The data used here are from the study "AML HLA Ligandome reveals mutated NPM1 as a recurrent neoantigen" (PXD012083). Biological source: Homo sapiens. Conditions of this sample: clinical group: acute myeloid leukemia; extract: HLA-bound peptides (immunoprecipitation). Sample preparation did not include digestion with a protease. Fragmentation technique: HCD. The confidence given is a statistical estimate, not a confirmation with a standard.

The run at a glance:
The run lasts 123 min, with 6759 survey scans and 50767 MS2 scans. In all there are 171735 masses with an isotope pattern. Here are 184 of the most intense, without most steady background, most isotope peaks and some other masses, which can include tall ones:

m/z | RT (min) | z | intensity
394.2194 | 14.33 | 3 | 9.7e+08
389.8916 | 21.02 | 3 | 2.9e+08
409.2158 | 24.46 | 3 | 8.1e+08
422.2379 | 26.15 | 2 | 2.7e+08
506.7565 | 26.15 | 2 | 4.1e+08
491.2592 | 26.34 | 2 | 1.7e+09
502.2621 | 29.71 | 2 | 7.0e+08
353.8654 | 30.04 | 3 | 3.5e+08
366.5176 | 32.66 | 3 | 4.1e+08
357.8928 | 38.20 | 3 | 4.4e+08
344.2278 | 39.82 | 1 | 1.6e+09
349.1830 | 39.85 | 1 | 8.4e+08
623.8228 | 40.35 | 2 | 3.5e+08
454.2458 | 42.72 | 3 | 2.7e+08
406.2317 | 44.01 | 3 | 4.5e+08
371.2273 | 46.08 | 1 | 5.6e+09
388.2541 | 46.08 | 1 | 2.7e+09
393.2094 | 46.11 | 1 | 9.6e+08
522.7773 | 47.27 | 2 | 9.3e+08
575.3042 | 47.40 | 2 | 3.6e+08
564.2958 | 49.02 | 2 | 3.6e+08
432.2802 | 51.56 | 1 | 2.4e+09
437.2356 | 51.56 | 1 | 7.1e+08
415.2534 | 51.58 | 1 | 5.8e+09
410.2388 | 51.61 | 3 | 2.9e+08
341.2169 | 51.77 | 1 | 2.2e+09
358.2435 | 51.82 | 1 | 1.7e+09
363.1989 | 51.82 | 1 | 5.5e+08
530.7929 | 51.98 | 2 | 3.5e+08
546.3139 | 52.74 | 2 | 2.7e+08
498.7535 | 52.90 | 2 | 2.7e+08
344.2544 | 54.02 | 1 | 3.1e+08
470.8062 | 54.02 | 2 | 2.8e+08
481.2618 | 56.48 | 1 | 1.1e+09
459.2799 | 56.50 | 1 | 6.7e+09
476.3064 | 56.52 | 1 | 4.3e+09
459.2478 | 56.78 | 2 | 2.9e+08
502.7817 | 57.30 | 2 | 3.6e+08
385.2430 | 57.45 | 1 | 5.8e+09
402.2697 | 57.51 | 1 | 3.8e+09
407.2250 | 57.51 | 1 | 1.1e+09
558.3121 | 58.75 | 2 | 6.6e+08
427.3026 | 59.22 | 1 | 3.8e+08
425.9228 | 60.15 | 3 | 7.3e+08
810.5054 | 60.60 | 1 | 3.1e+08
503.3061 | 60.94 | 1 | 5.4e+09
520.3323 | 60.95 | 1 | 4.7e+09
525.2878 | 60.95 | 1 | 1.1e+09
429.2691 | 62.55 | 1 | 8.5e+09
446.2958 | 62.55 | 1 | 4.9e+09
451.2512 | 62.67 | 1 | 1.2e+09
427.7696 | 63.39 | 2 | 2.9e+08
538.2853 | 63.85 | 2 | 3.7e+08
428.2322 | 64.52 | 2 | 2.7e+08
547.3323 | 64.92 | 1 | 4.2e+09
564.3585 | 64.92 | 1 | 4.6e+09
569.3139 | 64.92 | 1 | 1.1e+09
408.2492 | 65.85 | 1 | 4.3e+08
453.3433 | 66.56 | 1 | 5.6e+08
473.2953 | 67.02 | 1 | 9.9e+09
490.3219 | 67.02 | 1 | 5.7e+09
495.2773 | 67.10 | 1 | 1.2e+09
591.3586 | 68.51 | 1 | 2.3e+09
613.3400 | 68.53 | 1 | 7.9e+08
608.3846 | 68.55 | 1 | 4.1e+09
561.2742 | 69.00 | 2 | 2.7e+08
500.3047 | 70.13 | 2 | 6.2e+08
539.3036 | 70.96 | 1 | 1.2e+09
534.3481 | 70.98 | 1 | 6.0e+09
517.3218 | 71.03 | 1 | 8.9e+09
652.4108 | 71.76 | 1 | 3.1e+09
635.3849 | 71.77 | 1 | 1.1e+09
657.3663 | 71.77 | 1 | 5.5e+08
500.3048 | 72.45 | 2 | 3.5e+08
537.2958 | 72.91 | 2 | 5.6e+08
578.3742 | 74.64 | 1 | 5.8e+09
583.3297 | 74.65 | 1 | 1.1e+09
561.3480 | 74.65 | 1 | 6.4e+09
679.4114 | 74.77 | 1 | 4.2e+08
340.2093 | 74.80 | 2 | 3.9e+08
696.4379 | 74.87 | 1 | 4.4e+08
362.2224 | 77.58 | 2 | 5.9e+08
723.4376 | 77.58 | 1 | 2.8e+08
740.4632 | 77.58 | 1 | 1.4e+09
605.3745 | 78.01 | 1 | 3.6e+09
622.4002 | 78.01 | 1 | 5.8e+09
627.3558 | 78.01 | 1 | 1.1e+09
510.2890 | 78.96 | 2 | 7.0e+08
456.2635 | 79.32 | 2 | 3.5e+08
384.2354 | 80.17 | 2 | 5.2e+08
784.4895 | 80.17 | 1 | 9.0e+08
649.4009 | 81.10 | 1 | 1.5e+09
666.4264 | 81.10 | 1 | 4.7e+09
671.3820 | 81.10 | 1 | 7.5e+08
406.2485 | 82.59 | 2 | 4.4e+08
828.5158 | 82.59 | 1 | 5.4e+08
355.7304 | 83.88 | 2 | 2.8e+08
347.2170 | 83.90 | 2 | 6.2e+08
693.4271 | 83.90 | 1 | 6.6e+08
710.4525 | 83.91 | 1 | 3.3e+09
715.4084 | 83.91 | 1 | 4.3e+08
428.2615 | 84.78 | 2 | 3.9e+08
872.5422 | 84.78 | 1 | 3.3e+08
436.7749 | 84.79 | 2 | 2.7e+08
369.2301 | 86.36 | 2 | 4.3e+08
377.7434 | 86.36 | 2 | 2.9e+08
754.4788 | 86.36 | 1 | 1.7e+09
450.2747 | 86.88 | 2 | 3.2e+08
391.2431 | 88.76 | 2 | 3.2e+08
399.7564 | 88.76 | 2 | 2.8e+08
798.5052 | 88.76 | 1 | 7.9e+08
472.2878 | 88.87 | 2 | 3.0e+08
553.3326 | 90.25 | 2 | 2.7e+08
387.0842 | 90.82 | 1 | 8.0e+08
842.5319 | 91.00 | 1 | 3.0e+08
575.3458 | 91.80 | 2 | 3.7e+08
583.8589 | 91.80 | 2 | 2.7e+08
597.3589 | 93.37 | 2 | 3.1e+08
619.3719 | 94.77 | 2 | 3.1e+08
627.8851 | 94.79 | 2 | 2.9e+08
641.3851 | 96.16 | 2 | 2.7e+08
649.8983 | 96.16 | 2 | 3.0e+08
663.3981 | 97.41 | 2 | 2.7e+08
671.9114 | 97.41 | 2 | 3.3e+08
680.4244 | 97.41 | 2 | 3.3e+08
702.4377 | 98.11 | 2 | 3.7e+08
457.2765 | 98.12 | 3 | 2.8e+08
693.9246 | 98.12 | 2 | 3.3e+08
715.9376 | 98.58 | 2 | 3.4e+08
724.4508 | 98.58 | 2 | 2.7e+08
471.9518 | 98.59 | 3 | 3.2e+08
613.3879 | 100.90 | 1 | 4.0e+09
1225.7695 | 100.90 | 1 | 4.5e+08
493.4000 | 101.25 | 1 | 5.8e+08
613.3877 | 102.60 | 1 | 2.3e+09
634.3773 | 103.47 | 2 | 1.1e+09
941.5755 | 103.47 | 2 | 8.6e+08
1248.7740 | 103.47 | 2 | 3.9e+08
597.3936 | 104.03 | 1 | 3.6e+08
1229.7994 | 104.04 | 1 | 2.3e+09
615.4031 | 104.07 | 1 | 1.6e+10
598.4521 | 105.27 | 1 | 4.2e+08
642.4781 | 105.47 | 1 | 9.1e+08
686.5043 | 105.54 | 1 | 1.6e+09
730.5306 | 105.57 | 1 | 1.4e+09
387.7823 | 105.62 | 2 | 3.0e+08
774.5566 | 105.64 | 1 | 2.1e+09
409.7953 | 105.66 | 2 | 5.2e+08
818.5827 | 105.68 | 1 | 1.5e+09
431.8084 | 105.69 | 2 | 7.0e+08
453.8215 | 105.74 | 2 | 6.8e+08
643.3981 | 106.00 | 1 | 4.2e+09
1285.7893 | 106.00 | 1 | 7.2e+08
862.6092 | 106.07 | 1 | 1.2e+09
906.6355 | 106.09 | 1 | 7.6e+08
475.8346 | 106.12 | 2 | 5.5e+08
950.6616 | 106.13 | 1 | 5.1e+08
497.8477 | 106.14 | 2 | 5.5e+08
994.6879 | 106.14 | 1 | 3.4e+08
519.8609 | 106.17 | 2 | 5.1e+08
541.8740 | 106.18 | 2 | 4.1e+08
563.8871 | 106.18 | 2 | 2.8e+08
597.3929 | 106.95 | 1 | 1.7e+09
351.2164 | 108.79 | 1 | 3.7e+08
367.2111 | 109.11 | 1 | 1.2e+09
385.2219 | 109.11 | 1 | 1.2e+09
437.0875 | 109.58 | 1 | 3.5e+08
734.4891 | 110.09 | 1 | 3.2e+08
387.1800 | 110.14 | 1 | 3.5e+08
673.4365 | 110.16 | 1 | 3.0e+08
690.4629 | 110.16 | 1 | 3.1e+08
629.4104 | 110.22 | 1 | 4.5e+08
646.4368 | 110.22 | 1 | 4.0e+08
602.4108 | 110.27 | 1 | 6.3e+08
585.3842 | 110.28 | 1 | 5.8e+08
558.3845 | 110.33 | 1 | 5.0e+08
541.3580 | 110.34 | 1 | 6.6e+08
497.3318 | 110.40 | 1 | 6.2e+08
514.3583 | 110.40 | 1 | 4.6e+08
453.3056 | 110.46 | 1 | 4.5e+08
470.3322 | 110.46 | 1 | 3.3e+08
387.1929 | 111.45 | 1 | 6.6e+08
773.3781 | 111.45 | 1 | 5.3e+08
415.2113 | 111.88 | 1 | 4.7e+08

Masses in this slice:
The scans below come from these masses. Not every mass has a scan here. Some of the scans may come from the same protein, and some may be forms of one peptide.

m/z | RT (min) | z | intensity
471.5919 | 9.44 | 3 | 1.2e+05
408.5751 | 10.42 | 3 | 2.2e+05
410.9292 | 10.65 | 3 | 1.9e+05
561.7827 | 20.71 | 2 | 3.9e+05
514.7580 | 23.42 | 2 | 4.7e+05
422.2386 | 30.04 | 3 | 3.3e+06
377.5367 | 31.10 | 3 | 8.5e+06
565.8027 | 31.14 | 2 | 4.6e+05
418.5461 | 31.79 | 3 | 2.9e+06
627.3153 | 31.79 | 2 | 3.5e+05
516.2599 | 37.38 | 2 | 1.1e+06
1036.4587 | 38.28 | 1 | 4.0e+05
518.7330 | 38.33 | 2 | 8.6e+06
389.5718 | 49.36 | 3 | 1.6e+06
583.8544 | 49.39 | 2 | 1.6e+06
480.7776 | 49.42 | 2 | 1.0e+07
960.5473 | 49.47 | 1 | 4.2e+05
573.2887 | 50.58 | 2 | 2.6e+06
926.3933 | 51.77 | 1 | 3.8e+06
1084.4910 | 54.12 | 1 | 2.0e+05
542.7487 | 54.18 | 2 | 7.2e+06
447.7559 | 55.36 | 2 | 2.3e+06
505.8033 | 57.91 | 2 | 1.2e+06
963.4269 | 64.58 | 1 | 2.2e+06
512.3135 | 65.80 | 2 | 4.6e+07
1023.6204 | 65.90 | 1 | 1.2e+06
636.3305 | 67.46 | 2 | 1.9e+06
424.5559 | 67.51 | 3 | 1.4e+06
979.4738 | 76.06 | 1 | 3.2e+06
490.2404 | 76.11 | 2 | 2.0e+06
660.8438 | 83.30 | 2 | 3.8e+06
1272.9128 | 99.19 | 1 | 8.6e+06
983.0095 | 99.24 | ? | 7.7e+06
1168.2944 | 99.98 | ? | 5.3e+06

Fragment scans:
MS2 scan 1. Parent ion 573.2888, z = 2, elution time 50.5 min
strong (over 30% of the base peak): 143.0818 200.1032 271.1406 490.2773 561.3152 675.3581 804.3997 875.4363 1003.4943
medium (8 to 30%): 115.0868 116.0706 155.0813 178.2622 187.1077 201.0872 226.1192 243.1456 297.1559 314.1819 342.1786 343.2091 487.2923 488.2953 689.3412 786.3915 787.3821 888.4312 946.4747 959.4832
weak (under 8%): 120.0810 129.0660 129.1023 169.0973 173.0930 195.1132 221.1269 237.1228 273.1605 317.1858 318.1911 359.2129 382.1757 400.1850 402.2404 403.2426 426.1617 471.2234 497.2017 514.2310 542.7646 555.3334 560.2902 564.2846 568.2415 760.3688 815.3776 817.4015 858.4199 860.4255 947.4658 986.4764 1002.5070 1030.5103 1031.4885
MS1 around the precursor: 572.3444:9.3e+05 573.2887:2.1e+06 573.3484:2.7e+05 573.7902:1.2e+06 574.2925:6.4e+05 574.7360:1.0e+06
Ions assigned:
mz,ion
116.0706,y1 +P
187.1077,y2 +A
343.2091,y3 +R
490.2773,y4 +F
561.3152,y5 +A
675.3581,y6 +N
804.3997,y7 +E
875.4363,y8 +A
946.4747,y9 +A
1003.4943,y10 +G
143.0818,b2 +AA
200.1032,b3 +G
271.1406,b4 +A
342.1786,b5 +A
471.2234,b6 +E
1030.5103,b11
169.0973,y2-H2O
786.3915,y7-H2O
986.4764,y10-NH3
568.2415,b7-NH3
115.0868,a2
243.1456,a4
314.1819,a5
1002.5070,a11
564.2846,parent-H2O^2+
129.0660,int. AG
173.0930,int. AE-CO
201.0872,int. AE
120.0810,F immonium
Call: AAGAAENAFRAP 99%

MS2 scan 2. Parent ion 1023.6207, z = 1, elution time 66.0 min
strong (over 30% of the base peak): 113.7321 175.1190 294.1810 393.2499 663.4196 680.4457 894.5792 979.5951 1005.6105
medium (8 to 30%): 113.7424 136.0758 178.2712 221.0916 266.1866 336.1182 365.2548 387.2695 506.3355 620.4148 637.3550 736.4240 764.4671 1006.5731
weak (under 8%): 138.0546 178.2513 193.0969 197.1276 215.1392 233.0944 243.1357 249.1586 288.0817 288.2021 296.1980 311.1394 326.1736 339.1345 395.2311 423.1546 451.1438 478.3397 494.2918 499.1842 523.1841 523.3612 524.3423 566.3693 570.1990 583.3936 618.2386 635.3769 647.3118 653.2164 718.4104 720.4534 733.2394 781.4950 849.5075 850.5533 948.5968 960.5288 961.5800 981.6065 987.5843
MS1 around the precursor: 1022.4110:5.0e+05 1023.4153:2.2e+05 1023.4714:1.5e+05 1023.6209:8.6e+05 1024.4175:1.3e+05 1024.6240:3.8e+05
Ions assigned:
mz,ion
175.1190,y1 +R
288.2021,y2 +L
387.2695,y3 +V
583.3936,y5 +PV
680.4457,y6 +P
781.4950,y7 +T
894.5792,y8 +I
243.1357,b2 +EI
637.3550,b6
736.4240,b7 +V
849.5075,b8 +L
566.3693,y5-NH3
663.4196,y6-NH3
764.4671,y7-NH3
718.4104,b7-H2O
215.1392,a2
1005.6105,parent-H2O
197.1276,int. PV
294.1810,int. PPV
296.1980,int. PVV
393.2499,int. PPVV
395.2311,int. TPPV
506.3355,int. PPVVL
Call: EITPPVVLR 99%

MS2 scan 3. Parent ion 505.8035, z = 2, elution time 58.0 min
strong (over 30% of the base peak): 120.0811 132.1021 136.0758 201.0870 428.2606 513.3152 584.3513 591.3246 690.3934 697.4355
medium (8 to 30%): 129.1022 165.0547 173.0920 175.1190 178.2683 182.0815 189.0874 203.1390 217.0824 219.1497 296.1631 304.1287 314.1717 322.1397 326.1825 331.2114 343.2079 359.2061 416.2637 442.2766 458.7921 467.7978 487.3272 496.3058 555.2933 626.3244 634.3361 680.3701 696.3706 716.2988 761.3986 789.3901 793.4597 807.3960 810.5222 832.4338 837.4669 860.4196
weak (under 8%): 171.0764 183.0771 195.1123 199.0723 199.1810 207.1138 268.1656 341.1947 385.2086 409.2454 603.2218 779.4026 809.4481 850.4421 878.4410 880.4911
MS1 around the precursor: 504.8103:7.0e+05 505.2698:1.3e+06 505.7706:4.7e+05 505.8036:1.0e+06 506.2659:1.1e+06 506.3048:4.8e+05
Ions assigned:
mz,ion
175.1190,y1 +R
343.2079,y3 +PA
442.2766,y4 +V
513.3152,y5 +A
584.3513,y6 +A
697.4355,y7 +L
810.5222,y8 +I
201.0870,b2 +EA
314.1717,b3 +I
326.1825,y3-NH3
183.0771,b2-H2O
296.1631,b3-H2O
409.2454,b4-H2O
173.0920,a2
268.1656,int. AVP
Call: EAILAAVPAR 99%

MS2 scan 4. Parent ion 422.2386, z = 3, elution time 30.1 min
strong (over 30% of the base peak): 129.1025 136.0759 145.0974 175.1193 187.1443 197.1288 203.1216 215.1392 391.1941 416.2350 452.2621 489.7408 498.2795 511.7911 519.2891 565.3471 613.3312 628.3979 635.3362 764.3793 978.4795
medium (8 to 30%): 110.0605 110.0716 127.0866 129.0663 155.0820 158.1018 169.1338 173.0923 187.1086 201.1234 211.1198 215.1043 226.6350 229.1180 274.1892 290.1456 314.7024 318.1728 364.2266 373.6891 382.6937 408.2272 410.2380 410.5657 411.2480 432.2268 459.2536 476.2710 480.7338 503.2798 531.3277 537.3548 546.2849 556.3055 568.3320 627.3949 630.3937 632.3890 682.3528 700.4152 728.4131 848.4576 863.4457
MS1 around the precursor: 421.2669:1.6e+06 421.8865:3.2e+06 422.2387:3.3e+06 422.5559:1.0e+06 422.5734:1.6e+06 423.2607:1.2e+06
Ions assigned:
mz,ion
175.1193,y1 +R
290.1456,y2 +D
391.1941,y3 +T
519.2891,y4 +K
682.3528,y5 +Y
476.2710,y7^2+ +RI
511.7911,y8^2+ +A
568.3320,y9^2+ +I
503.2798,y8-NH3^2+
452.2621,b4-H2O
226.6350,b4-H2O^2+
565.3471,b5-H2O
728.4131,b6-H2O
215.1392,a2
416.2350,parent-H2O^3+
136.0759,Y immonium
Call: EIARIYKTDR 99%
Likely also present: ATIDVEHSHVR [z=3] - b2 173.0923, y2 274.1892, y3 411.2480, y4 498.2795, y5 635.3362, y6 764.3793, y7 863.4457, y8 978.4795

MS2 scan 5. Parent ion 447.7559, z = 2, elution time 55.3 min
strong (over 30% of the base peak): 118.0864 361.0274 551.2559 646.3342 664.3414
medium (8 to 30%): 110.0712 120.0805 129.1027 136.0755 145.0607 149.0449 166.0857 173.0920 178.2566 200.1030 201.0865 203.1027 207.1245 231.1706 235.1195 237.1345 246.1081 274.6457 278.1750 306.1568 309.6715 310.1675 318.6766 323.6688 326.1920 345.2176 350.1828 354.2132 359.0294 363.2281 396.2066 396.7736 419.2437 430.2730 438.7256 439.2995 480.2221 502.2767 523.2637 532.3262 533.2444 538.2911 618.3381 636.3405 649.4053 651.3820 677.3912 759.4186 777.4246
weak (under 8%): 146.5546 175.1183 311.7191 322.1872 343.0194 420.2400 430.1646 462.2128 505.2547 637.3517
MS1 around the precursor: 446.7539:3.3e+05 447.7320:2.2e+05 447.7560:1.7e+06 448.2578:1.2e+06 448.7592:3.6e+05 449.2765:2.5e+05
Ions assigned:
mz,ion
118.0864,y1 +V
231.1706,y2 +I
649.4053,y6
145.0607,b2 +SG
246.1081,b3 +T
480.2221,b5 +PH
551.2559,b6 +A
664.3414,b7 +L
777.4246,b8 +I
462.2128,b5-H2O
533.2444,b6-H2O
646.3342,b7-H2O
323.6688,b7-H2O^2+
759.4186,b8-H2O
523.2637,a6
306.1568,int. PHA
322.1872,int. HAL
419.2437,int. PHAL
532.3262,int. PHALI
110.0712,H immonium
Call: SGTPHALIV 99%

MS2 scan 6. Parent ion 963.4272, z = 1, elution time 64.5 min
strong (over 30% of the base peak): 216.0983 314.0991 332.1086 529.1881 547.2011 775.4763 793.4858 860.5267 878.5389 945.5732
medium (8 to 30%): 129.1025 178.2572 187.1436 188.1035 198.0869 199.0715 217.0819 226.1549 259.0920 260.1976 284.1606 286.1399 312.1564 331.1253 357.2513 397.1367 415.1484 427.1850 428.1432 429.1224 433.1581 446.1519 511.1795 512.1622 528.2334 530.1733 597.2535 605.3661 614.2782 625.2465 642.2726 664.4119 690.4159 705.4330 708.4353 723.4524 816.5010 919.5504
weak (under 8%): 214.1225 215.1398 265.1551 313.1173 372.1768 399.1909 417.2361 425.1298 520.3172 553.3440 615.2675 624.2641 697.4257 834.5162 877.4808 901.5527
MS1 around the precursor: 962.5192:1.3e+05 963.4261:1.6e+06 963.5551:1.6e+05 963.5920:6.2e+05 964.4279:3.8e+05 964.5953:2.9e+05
Ions assigned:
mz,ion
417.2361,y4
216.0983,b2 +NT
331.1253,b3 +D
446.1519,b4 +D
547.2011,b5 +T
286.1399,y3-H2O
428.1432,b4-H2O
429.1224,b4-NH3
529.1881,b5-H2O
530.1733,b5-NH3
642.2726,b6-H2O
188.1035,a2
314.0991,int. TDD-H2O
332.1086,int. TDD
433.1581,int. TDDT
Call: NTDDTIGDL 99%

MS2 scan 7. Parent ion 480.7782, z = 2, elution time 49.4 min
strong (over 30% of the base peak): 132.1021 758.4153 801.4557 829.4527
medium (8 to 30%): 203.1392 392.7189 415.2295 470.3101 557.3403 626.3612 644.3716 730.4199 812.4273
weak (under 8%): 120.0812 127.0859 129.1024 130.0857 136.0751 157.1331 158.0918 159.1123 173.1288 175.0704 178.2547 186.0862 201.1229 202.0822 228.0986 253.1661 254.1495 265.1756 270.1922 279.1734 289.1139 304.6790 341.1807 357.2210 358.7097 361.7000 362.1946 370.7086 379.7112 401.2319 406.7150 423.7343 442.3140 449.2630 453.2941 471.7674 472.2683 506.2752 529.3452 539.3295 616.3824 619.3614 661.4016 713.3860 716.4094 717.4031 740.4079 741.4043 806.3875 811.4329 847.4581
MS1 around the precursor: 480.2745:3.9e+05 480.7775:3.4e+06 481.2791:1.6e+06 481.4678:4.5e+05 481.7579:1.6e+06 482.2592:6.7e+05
Ions assigned:
mz,ion
132.1021,y1 +L
203.1392,y2 +A
847.4581,y8
270.1922,b2 +LR
357.2210,b3 +S
470.3101,b4 +I
557.3403,b5 +S
279.1734,b5^2+
644.3716,b6 +S
758.4153,b7 +N
379.7112,b7^2+
829.4527,b8 +A
415.2295,b8^2+
253.1661,b2-NH3
539.3295,b5-H2O
626.3612,b6-H2O
740.4079,b7-H2O
370.7086,b7-H2O^2+
812.4273,b8-NH3
406.7150,b8-NH3^2+
442.3140,a4
529.3452,a5
730.4199,a7
801.4557,a8
471.7674,parent-H2O^2+
472.2683,parent-NH3^2+
158.0918,int. NA-CO
173.1288,int. SI-CO
175.0704,int. SS
186.0862,int. NA
201.1229,int. SI
202.0822,int. SN
289.1139,int. SSN
Call: LRSISSNAL 99%

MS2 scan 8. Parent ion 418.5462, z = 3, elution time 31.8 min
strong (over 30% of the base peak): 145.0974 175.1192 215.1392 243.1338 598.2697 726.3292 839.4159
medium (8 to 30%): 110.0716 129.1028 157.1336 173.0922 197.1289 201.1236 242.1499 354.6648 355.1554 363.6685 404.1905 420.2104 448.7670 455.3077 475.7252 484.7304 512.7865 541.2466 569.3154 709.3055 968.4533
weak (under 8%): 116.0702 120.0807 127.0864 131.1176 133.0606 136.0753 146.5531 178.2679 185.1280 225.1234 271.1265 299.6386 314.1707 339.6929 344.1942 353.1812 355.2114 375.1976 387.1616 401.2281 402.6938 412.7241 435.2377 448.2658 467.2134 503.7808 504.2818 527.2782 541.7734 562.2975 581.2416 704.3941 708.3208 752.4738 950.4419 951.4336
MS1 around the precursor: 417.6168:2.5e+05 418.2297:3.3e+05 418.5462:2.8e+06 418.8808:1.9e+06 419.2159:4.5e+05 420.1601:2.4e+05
Ions assigned:
mz,ion
175.1192,y1 +R
404.1905,y3 +ND
541.2466,y4 +H
271.1265,y4^2+
598.2697,y5 +G
299.6386,y5^2+
726.3292,y6 +Q
363.6685,y6^2+
839.4159,y7 +L
420.2104,y7^2+
968.4533,y8 +E
484.7304,y8^2+
173.0922,b2 +TA
387.1616,y3-NH3
581.2416,y5-NH3
708.3208,y6-H2O
709.3055,y6-NH3
354.6648,y6-H2O^2+
355.1554,y6-NH3^2+
950.4419,y8-H2O
951.4336,y8-NH3
475.7252,y8-H2O^2+
145.0974,a2
157.1336,int. AI-CO
185.1280,int. AI
215.1392,int. IE-CO
225.1234,int. IE-H2O
242.1499,int. LQ
243.1338,int. IE
314.1707,int. AIE
110.0716,H immonium
Call: TAIELQGHNDR 99%

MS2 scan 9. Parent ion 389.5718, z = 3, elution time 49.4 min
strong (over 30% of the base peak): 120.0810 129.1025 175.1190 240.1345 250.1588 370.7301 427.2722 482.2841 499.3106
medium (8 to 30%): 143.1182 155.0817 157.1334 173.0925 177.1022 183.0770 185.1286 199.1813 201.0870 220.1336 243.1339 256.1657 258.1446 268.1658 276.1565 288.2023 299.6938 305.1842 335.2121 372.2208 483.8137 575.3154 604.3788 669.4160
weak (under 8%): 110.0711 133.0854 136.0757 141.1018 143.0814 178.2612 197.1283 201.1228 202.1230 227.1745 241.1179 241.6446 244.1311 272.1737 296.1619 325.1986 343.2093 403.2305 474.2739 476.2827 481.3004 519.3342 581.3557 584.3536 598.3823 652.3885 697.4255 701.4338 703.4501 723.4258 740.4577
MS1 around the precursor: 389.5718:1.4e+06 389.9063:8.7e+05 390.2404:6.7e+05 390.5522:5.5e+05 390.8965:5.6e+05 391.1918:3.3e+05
Against scan 3, this peptide measures about 156.10 Da heavier. Shared peaks include scan 3's b2 and y1. Moved by the same mass: that scan's y3 to 499.3106 (y4 here), y4 to 598.3823 (y5 here), y5 to 669.4160 (y6 here), y6 to 740.4577 (y7 here).
Ions assigned:
mz,ion
175.1190,y1 +R
499.3106,y4 +PAR
250.1588,y4^2+
598.3823,y5 +V
299.6938,y5^2+
669.4160,y6 +A
335.2121,y6^2+
740.4577,y7 +A
370.7301,y7^2+
427.2722,y8^2+ +L
483.8137,y9^2+ +I
519.3342,y10^2+ +A
201.0870,b2 +EA
481.3004,y4-H2O
482.2841,y4-NH3
241.6446,y4-NH3^2+
581.3557,y5-NH3
652.3885,y6-NH3
723.4258,y7-NH3
183.0770,b2-H2O
296.1619,b3-H2O
173.0925,a2
143.0814,int. AA
157.1334,int. AI-CO
185.1286,int. AI
197.1283,int. VP
199.1813,int. IL-CO
227.1745,int. IL
256.1657,int. LAA
268.1658,int. AVP
325.1986,int. PAR
Call: EAILAAVPARR 99%

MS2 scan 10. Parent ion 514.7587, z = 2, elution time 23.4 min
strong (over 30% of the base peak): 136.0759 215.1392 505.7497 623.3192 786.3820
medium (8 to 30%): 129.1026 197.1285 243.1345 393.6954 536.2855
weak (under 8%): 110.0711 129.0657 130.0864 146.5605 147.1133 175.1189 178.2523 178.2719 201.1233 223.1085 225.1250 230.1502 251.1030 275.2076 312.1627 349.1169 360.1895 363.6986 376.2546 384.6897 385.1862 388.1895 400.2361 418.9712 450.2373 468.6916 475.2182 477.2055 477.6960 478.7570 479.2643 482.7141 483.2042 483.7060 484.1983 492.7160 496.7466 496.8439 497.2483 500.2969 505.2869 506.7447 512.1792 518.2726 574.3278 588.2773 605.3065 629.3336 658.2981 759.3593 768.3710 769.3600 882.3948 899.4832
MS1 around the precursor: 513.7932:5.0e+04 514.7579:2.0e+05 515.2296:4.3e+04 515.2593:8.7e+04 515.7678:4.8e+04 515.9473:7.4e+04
Ions assigned:
mz,ion
147.1133,y1 +K
275.2076,y2 +K
376.2546,y3 +T
479.2643,y4 +C
536.2855,y5 +G
623.3192,y6 +S
312.1627,y6^2+
786.3820,y7 +Y
393.6954,y7^2+
450.2373,y8^2+ +I
243.1345,b2 +EI
882.3948,b8
129.1026,y1-H2O
130.0864,y1-NH3
518.2726,y5-H2O
605.3065,y6-H2O
768.3710,y7-H2O
769.3600,y7-NH3
384.6897,y7-H2O^2+
385.1862,y7-NH3^2+
225.1250,b2-H2O
388.1895,b3-H2O
475.2182,b4-H2O
215.1392,a2
505.7497,parent-H2O^2+
223.1085,int. YS-CO
230.1502,int. TK
251.1030,int. YS
349.1169,int. SGCT
136.0759,Y immonium
Call: EIYSGCTKK 99%

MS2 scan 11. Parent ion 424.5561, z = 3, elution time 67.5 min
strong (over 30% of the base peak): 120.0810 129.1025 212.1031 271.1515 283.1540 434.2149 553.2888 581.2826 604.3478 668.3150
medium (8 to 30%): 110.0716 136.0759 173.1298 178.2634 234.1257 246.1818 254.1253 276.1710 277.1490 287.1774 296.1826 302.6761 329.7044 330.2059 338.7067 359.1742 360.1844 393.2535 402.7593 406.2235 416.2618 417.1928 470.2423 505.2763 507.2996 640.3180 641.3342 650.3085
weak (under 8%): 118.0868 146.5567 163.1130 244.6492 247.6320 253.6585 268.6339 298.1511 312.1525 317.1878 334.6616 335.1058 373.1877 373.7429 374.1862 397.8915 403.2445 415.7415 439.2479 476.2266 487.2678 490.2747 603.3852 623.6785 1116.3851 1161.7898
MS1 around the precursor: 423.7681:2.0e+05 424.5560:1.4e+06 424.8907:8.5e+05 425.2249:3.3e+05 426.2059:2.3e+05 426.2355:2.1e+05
Ions assigned:
mz,ion
118.0868,y1 +V
246.1818,y2 +K
393.2535,y3 +F
507.2996,y4 +N
604.3478,y5 +P
302.6761,y5^2+
271.1515,b2 +NR
434.2149,b3 +Y
581.2826,b4 +F
668.3150,b5 +S
334.6616,b5^2+
254.1253,b2-NH3
417.1928,b3-NH3
650.3085,b5-H2O
374.1862,b6-H2O^2+
406.2235,a3
553.2888,a4
640.3180,a5
212.1031,int. PN
276.1710,int. FK
359.1742,int. PNF
487.2678,int. PNFK
120.0810,F immonium
136.0759,Y immonium
Call: NRYFSPNFKV 99%

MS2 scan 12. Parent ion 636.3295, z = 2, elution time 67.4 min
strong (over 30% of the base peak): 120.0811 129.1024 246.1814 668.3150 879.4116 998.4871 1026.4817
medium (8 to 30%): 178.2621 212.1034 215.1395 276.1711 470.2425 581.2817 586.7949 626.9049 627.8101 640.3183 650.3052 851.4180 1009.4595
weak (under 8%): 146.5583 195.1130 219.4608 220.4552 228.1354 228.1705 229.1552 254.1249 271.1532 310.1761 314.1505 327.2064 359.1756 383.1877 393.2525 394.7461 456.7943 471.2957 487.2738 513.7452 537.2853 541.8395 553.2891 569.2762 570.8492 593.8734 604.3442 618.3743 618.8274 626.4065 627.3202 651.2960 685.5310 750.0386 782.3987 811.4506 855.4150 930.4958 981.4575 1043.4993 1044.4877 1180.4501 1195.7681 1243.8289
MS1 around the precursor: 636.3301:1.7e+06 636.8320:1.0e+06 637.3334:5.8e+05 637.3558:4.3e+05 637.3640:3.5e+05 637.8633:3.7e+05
Same neutral mass as scan 11, at another charge and at about the same time. Recurring here: that scan's b2, b4, b5, y2, y3 and y5.
Ions assigned:
mz,ion
246.1814,y2 +KV
393.2525,y3 +F
604.3442,y5 +PN
271.1532,b2 +NR
581.2817,b4 +YF
668.3150,b5 +S
383.1877,b6^2+ +P
879.4116,b7 +N
1026.4817,b8 +F
513.7452,b8^2+
228.1705,y2-H2O
229.1552,y2-NH3
254.1249,b2-NH3
650.3052,b5-H2O
651.2960,b5-NH3
1009.4595,b8-NH3
569.2762,b9-NH3^2+
553.2891,a4
640.3183,a5
851.4180,a7
998.4871,a8
627.3202,parent-H2O^2+
627.8101,parent-NH3^2+
212.1034,int. PN
276.1711,int. FK
120.0811,F immonium
Call: NRYFSPNFKV 99%

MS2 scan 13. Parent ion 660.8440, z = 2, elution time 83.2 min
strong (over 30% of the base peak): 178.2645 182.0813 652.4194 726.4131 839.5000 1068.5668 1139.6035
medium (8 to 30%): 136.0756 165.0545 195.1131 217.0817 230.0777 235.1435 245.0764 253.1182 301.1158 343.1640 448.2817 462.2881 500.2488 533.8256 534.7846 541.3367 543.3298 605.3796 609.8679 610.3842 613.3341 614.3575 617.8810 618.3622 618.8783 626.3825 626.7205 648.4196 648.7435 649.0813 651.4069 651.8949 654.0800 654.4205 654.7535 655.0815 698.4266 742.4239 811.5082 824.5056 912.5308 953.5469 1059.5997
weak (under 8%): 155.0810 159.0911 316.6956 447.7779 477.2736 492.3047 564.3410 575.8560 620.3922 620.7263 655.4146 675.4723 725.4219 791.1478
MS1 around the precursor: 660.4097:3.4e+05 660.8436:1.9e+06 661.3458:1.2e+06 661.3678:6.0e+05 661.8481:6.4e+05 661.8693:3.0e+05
Ions assigned:
mz,ion
182.0813,y1 +Y
253.1182,y2 +A
245.0764,b2 +DE
500.2488,b4 +VR
613.3341,b5 +I
726.4131,b6 +L
839.5000,b7 +I
953.5469,b8 +N
477.2736,b8^2+
1068.5668,b9 +D
534.7846,b9^2+
1139.6035,b10 +A
217.0817,a2
811.5082,a7
230.0777,int. ND
301.1158,int. NDA
136.0756,Y immonium
Call: DEVRILINDAY 99%

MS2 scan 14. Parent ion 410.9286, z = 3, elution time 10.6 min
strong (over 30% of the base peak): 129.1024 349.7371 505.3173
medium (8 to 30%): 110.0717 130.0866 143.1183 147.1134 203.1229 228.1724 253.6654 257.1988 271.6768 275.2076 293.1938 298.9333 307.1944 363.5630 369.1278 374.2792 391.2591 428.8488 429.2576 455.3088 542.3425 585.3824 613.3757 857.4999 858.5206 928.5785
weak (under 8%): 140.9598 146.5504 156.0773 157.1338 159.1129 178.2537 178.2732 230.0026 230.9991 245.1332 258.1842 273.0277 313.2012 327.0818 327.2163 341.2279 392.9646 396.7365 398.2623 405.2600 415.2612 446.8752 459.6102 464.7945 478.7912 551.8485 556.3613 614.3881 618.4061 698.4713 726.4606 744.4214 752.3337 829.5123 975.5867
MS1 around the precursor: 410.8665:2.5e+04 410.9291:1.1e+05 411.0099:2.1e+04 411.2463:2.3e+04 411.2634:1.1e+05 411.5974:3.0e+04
Ions assigned:
mz,ion
147.1134,y1 +K
275.2076,y2 +K
374.2792,y3 +V
505.3173,y4 +M
618.4061,y5 +I
327.2163,b3 +AVR
455.3088,b4 +K
542.3425,b5 +S
271.6768,b5^2+
613.3757,b6 +A
307.1944,b6^2+
726.4606,b7 +I
857.4999,b8 +M
429.2576,b8^2+
478.7912,b9^2+ +V
129.1024,y1-H2O
130.0866,y1-NH3
257.1988,y2-H2O
258.1842,y2-NH3
143.1183,a2
585.3824,a6
698.4713,a7
829.5123,a8
405.2600,parent-NH3^3+
Call: AVRKSAIMVKK 99%

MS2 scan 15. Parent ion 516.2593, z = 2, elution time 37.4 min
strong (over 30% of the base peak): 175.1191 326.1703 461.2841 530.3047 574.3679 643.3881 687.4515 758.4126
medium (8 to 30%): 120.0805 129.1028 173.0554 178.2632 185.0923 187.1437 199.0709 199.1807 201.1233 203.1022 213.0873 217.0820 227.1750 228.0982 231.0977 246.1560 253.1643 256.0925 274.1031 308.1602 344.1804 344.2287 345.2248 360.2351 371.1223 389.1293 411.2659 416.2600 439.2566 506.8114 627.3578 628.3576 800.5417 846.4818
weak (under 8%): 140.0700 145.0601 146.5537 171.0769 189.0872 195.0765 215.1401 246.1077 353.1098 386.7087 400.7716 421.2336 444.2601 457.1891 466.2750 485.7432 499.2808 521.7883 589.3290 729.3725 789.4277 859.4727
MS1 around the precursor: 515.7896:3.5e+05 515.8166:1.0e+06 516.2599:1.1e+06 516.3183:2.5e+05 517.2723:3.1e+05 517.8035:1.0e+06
Ions assigned:
mz,ion
175.1191,y1 +R
246.1560,y2 +A
345.2248,y3 +V
416.2600,y4 +A
530.3047,y5 +N
643.3881,y6 +I
758.4126,y7 +D
173.0554,b2 +DG
274.1031,b3 +T
389.1293,b4 +D
421.2336,y8-H2O^2+
256.0925,b3-H2O
371.1223,b4-H2O
145.0601,a2
246.1077,a3
Call: DGTDINAVAR 99%
Likely also present: ETIIITGKR [z=2] - b2 231.0977, b3 344.1804, y3 360.2351, y4 461.2841, y5 574.3679, y6 687.4515

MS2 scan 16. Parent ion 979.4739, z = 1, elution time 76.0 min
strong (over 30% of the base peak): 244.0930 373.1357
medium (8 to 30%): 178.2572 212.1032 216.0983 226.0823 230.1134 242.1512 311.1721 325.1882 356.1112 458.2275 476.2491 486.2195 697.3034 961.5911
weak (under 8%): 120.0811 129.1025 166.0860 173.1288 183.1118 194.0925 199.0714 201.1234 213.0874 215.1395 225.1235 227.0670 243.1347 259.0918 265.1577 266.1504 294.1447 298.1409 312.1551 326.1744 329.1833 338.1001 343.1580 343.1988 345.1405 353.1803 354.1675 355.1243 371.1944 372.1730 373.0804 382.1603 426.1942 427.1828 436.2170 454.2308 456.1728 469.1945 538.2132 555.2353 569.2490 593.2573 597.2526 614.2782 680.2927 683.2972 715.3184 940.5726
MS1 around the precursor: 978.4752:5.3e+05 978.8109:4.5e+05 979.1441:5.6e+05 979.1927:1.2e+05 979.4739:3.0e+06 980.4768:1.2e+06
Ions assigned:
mz,ion
166.0860,y1 +F
265.1577,y2 +V
244.0930,b2 +NE
373.1357,b3 +E
486.2195,b4 +I
614.2782,b5 +Q
476.2491,y4-H2O
469.1945,b4-NH3
597.2526,b5-NH3
216.0983,a2
345.1405,a3
458.2275,a4
173.1288,int. TV-CO
183.1118,int. TV-H2O
201.1234,int. TV
212.1032,int. QT-H2O
215.1395,int. EI-CO
225.1235,int. EI-H2O
230.1134,int. QT
242.1512,int. IQ
243.1347,int. EI
259.0918,int. EE
311.1721,int. QTV-H2O
325.1882,int. IQT-H2O
329.1833,int. QTV
343.1988,int. IQT
353.1803,int. EIQ-H2O
371.1944,int. EIQ
120.0811,F immonium
Call: NEEIQTVF 99%

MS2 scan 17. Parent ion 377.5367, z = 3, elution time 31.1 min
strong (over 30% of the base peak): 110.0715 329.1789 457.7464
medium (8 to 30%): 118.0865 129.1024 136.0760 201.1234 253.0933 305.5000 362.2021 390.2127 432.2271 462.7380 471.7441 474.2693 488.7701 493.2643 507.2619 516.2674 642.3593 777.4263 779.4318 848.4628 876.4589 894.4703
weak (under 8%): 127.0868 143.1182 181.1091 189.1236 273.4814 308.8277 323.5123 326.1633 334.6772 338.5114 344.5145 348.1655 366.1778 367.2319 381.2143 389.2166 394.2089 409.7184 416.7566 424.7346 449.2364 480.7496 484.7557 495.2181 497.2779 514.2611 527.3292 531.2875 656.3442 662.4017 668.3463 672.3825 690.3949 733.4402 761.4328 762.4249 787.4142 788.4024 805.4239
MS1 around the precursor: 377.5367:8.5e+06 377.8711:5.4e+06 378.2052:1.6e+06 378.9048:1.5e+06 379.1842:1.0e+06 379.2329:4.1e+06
Ions assigned:
mz,ion
118.0865,y1 +V
189.1236,y2 +A
497.2779,y8^2+
253.0933,b2 +HD
366.1778,b3 +L
495.2181,b4 +E
326.1633,b5^2+ +R
390.2127,b6^2+ +K
471.7441,b7^2+ +Y
507.2619,b8^2+ +A
348.1655,b3-H2O
462.7380,b7-H2O^2+
514.2611,int. DLER
527.3292,int. LERK
110.0715,H immonium
136.0760,Y immonium
Call: HDLERKYAV 99%

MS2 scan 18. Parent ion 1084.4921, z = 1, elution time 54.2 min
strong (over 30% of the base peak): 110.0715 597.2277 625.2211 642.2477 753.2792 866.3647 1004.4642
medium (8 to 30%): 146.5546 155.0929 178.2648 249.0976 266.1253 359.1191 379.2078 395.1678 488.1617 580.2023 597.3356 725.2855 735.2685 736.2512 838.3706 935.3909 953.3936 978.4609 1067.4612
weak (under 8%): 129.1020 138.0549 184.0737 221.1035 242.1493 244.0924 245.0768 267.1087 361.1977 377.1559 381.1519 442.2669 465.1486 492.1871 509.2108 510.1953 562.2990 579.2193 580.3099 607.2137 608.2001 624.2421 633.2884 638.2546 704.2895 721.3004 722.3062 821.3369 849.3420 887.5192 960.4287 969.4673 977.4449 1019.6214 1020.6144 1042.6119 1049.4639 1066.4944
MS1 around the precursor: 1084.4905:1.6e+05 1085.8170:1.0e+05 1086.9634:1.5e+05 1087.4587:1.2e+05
Ions assigned:
mz,ion
597.3356,y5
969.4673,y8 +ENE
245.0768,b2 +DE
359.1191,b3 +N
488.1617,b4 +E
625.2211,b5 +H
753.2792,b6 +Q
866.3647,b7 +L
953.3936,b8 +S
442.2669,y4-H2O
580.3099,y5-NH3
607.2137,b5-H2O
608.2001,b5-NH3
735.2685,b6-H2O
736.2512,b6-NH3
849.3420,b7-NH3
935.3909,b8-H2O
597.2277,a5
725.2855,a6
838.3706,a7
1067.4612,parent-NH3
242.1493,int. QL
244.0924,int. EN
249.0976,int. EH-H2O
266.1253,int. HQ
267.1087,int. EH
377.1559,int. EHQ-H2O
379.2078,int. HQL
381.1519,int. NEH
395.1678,int. EHQ
509.2108,int. NEHQ
510.1953,int. ENEH
110.0715,H immonium
Call: DENEHQLSL 99%

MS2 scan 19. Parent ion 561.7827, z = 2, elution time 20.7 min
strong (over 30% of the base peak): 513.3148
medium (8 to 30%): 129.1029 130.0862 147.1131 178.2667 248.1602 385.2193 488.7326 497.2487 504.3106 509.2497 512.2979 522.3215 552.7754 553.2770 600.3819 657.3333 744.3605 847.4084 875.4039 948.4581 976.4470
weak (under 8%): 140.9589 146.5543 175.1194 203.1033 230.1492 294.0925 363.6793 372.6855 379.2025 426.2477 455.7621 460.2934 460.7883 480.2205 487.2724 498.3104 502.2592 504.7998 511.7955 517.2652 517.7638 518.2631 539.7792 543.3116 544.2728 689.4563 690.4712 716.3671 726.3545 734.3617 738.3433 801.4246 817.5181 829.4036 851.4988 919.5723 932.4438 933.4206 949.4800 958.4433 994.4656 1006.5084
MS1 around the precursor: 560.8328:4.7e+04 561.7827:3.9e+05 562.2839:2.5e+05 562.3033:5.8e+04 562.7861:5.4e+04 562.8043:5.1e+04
Ions assigned:
mz,ion
147.1131,y1 +K
248.1602,y2 +T
379.2025,y3 +M
738.3433,y7
385.2193,b3 +RLD
657.3333,b6 +TGN
744.3605,b7 +S
372.6855,b7^2+
875.4039,b8 +M
976.4470,b9 +T
488.7326,b9^2+
129.1029,y1-H2O
130.0862,y1-NH3
230.1492,y2-H2O
948.4581,y9-H2O
726.3545,b7-H2O
363.6793,b7-H2O^2+
958.4433,b9-H2O
480.2205,b9-NH3^2+
716.3671,a7
847.4084,a8
552.7754,parent-H2O^2+
553.2770,parent-NH3^2+
Call: RLDTGNSMTK 99%

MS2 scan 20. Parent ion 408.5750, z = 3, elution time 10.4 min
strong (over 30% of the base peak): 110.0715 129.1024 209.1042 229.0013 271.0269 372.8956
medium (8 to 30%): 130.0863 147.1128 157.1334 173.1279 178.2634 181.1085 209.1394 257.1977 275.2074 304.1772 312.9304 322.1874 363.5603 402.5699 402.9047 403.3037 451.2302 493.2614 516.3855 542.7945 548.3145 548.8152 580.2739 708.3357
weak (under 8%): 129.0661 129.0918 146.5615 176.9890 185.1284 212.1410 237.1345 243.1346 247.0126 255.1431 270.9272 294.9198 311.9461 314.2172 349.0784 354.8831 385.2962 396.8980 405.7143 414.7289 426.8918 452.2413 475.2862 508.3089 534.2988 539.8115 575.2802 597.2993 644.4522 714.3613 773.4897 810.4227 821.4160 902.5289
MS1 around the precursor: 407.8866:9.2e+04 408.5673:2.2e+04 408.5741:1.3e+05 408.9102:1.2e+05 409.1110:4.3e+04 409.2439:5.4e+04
Ions assigned:
mz,ion
147.1128,y1 +K
275.2074,y2 +K
403.3037,y3 +K
516.3855,y4 +I
644.4522,y5 +Q
773.4897,y6 +E
902.5289,y7 +E
508.3089,y8^2+ +I
209.1042,b2 +HA
322.1874,b3 +I
451.2302,b4 +E
580.2739,b5 +E
708.3357,b6 +Q
821.4160,b7 +I
129.1024,y1-H2O
130.0863,y1-NH3
257.1977,y2-H2O
314.2172,y5-NH3^2+
304.1772,b3-H2O
181.1085,a2
402.5699,parent-H2O^3+
402.9047,parent-NH3^3+
157.1334,int. AI-CO
185.1284,int. AI
243.1346,int. IE
110.0715,H immonium
Call: HAIEEQIKKK 99%

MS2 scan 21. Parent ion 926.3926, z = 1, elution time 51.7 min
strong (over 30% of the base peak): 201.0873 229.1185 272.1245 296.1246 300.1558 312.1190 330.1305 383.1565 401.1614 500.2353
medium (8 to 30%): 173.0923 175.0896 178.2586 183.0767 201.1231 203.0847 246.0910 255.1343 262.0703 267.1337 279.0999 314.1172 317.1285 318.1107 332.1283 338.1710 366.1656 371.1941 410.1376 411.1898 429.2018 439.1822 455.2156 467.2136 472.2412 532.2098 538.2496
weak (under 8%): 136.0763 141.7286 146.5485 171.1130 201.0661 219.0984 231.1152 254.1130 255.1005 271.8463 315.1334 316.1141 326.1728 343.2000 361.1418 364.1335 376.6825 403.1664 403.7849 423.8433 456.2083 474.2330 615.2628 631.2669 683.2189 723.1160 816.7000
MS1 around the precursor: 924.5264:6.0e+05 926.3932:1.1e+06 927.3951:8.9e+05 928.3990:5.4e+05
Ions assigned:
mz,ion
296.1246,y2 +NY
229.1185,b2 +VE
300.1558,b3 +A
429.2018,b4 +E
500.2353,b5 +A
411.1898,b4-H2O
201.1231,a2
472.2412,a5
254.1130,int. AEA-H2O
272.1245,int. AEA
312.1190,int. EAE-H2O
314.1172,int. EAM-H2O
317.1285,int. AMN
330.1305,int. EAE
332.1283,int. EAM
403.1664,int. AEAM
136.0763,Y immonium
Call: VEAEAMNY 98%

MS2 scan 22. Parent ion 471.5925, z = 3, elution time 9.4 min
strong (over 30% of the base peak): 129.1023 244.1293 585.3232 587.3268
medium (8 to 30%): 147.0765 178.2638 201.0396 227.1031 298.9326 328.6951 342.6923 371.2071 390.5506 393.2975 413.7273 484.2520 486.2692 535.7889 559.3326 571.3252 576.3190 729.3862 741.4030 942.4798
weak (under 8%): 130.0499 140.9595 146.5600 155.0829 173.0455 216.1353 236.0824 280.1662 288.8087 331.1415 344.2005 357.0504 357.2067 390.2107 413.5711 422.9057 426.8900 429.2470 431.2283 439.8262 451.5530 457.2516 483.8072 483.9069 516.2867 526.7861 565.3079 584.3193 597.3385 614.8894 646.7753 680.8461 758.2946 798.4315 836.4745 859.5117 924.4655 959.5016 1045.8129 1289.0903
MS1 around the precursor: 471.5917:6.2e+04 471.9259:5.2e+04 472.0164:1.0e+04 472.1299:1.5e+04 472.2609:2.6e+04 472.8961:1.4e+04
Ions assigned:
mz,ion
147.0765,y1 +Q
244.1293,y2 +P
729.3862,y8
413.7273,y9^2+ +P
516.2867,b5
587.3268,b6 +A
342.6923,b7^2+ +P
741.4030,b8 +G
371.2071,b8^2+
798.4315,b9 +G
942.4798,b11 +GS
535.7889,b12^2+ +K
585.3232,b13^2+ +V
130.0499,y1-NH3
227.1031,y2-NH3
597.3385,y6-H2O
484.2520,y11-NH3^2+
924.4655,b11-H2O
526.7861,b12-H2O^2+
576.3190,b13-H2O^2+
559.3326,a6
155.0829,int. PG
216.1353,int. SK
Call: SGKRSAPGGGSKVPQ 99%

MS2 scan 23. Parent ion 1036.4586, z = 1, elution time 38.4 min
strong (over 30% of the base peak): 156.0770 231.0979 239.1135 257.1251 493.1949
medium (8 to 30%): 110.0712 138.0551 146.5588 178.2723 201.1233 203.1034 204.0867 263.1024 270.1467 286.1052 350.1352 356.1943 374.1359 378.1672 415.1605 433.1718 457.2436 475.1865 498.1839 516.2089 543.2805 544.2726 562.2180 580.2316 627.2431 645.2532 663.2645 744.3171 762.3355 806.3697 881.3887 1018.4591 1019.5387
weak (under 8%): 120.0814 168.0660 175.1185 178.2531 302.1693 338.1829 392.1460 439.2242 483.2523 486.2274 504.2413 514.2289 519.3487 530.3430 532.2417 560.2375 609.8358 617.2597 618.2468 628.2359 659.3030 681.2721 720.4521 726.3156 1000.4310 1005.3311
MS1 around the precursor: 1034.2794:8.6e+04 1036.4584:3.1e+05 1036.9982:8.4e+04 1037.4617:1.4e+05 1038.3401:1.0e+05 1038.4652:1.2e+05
Ions assigned:
mz,ion
156.0770,y1 +H
257.1251,y2 +T
356.1943,y3 +V
457.2436,y4 +T
544.2726,y5 +S
659.3030,y6 +D
806.3697,y7 +F
231.0979,b2 +TE
378.1672,b3 +F
493.1949,b4 +D
580.2316,b5 +S
681.2721,b6 +T
881.3887,b8 +VT
239.1135,y2-H2O
338.1829,y3-H2O
475.1865,b4-H2O
562.2180,b5-H2O
663.2645,b6-H2O
762.3355,b7-H2O
203.1034,a2
1018.4591,parent-H2O
201.1233,int. TV
263.1024,int. FD
302.1693,int. TVT
350.1352,int. FDS
374.1359,int. EFD-H2O
392.1460,int. EFD
110.0712,H immonium
120.0814,F immonium
Call: TEFDSTVTH 99%

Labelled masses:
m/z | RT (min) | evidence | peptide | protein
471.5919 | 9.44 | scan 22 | SGKRSAPGGGSKVPQ | NPM1
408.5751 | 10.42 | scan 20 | HAIEEQIKKK | DDX49
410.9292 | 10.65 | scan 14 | AVRKSAIMVKK | ACOX1
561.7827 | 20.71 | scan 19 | RLDTGNSMTK | CEP41
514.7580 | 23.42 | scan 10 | EIYSGCTKK | DNAJB1
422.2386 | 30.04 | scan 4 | EIARIYKTDR | UBE2D2 (or a close relative)
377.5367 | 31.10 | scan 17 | HDLERKYAV | NAP1L1
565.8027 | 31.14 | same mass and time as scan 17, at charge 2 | HDLERKYAV | NAP1L1
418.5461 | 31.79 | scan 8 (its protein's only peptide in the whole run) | TAIELQGHNDR | WDFY2 (rests on one peptide)
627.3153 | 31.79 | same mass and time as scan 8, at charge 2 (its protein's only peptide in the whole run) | TAIELQGHNDR | WDFY2 (rests on one peptide)
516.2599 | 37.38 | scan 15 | DGTDINAVAR | EML2
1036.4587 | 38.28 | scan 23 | TEFDSTVTH | BARD1
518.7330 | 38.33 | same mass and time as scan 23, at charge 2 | TEFDSTVTH | BARD1
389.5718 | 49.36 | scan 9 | EAILAAVPARR | DDX49
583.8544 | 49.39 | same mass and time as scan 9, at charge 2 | EAILAAVPARR | DDX49
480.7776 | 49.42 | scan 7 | LRSISSNAL | MTMR14
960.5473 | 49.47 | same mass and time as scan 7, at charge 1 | LRSISSNAL | MTMR14
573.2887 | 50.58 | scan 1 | AAGAAENAFRAP | SCAMP3
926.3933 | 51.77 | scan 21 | VEAEAMNY | NPM1
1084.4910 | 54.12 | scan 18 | DENEHQLSL | NPM1
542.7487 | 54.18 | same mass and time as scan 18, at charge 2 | DENEHQLSL | NPM1
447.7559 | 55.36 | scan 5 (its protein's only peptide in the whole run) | SGTPHALIV | FASTK (rests on one peptide)
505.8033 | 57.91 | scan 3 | EAILAAVPAR | DDX49
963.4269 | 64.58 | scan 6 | NTDDTIGDL | UBL5
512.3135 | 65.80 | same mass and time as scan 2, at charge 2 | EITPPVVLR | NPM1
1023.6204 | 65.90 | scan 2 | EITPPVVLR | NPM1
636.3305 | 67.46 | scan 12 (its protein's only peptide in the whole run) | NRYFSPNFKV | PTEN (rests on one peptide)
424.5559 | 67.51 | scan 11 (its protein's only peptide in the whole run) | NRYFSPNFKV | PTEN (rests on one peptide)
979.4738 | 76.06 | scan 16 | NEEIQTVF | DNTTIP1
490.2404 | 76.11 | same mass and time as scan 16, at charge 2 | NEEIQTVF | DNTTIP1
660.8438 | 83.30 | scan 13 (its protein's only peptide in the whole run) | DEVRILINDAY | AFG3L2 (rests on one peptide)
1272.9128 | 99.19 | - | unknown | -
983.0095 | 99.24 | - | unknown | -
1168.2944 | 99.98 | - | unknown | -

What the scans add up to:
- Scans 2, 18, 21 and 22: 4 peptides of Nucleophosmin (NPM1, P06748). These scans cover residues 36-44, 60-67, 93-101 and 139-153 of its 294 residues.
- Scans 3, 9 and 20: 3 peptides of Probable ATP-dependent RNA helicase DDX49 (DDX49, Q9Y6V7). These scans cover residues 170-180 and 361-370 of its 483 residues.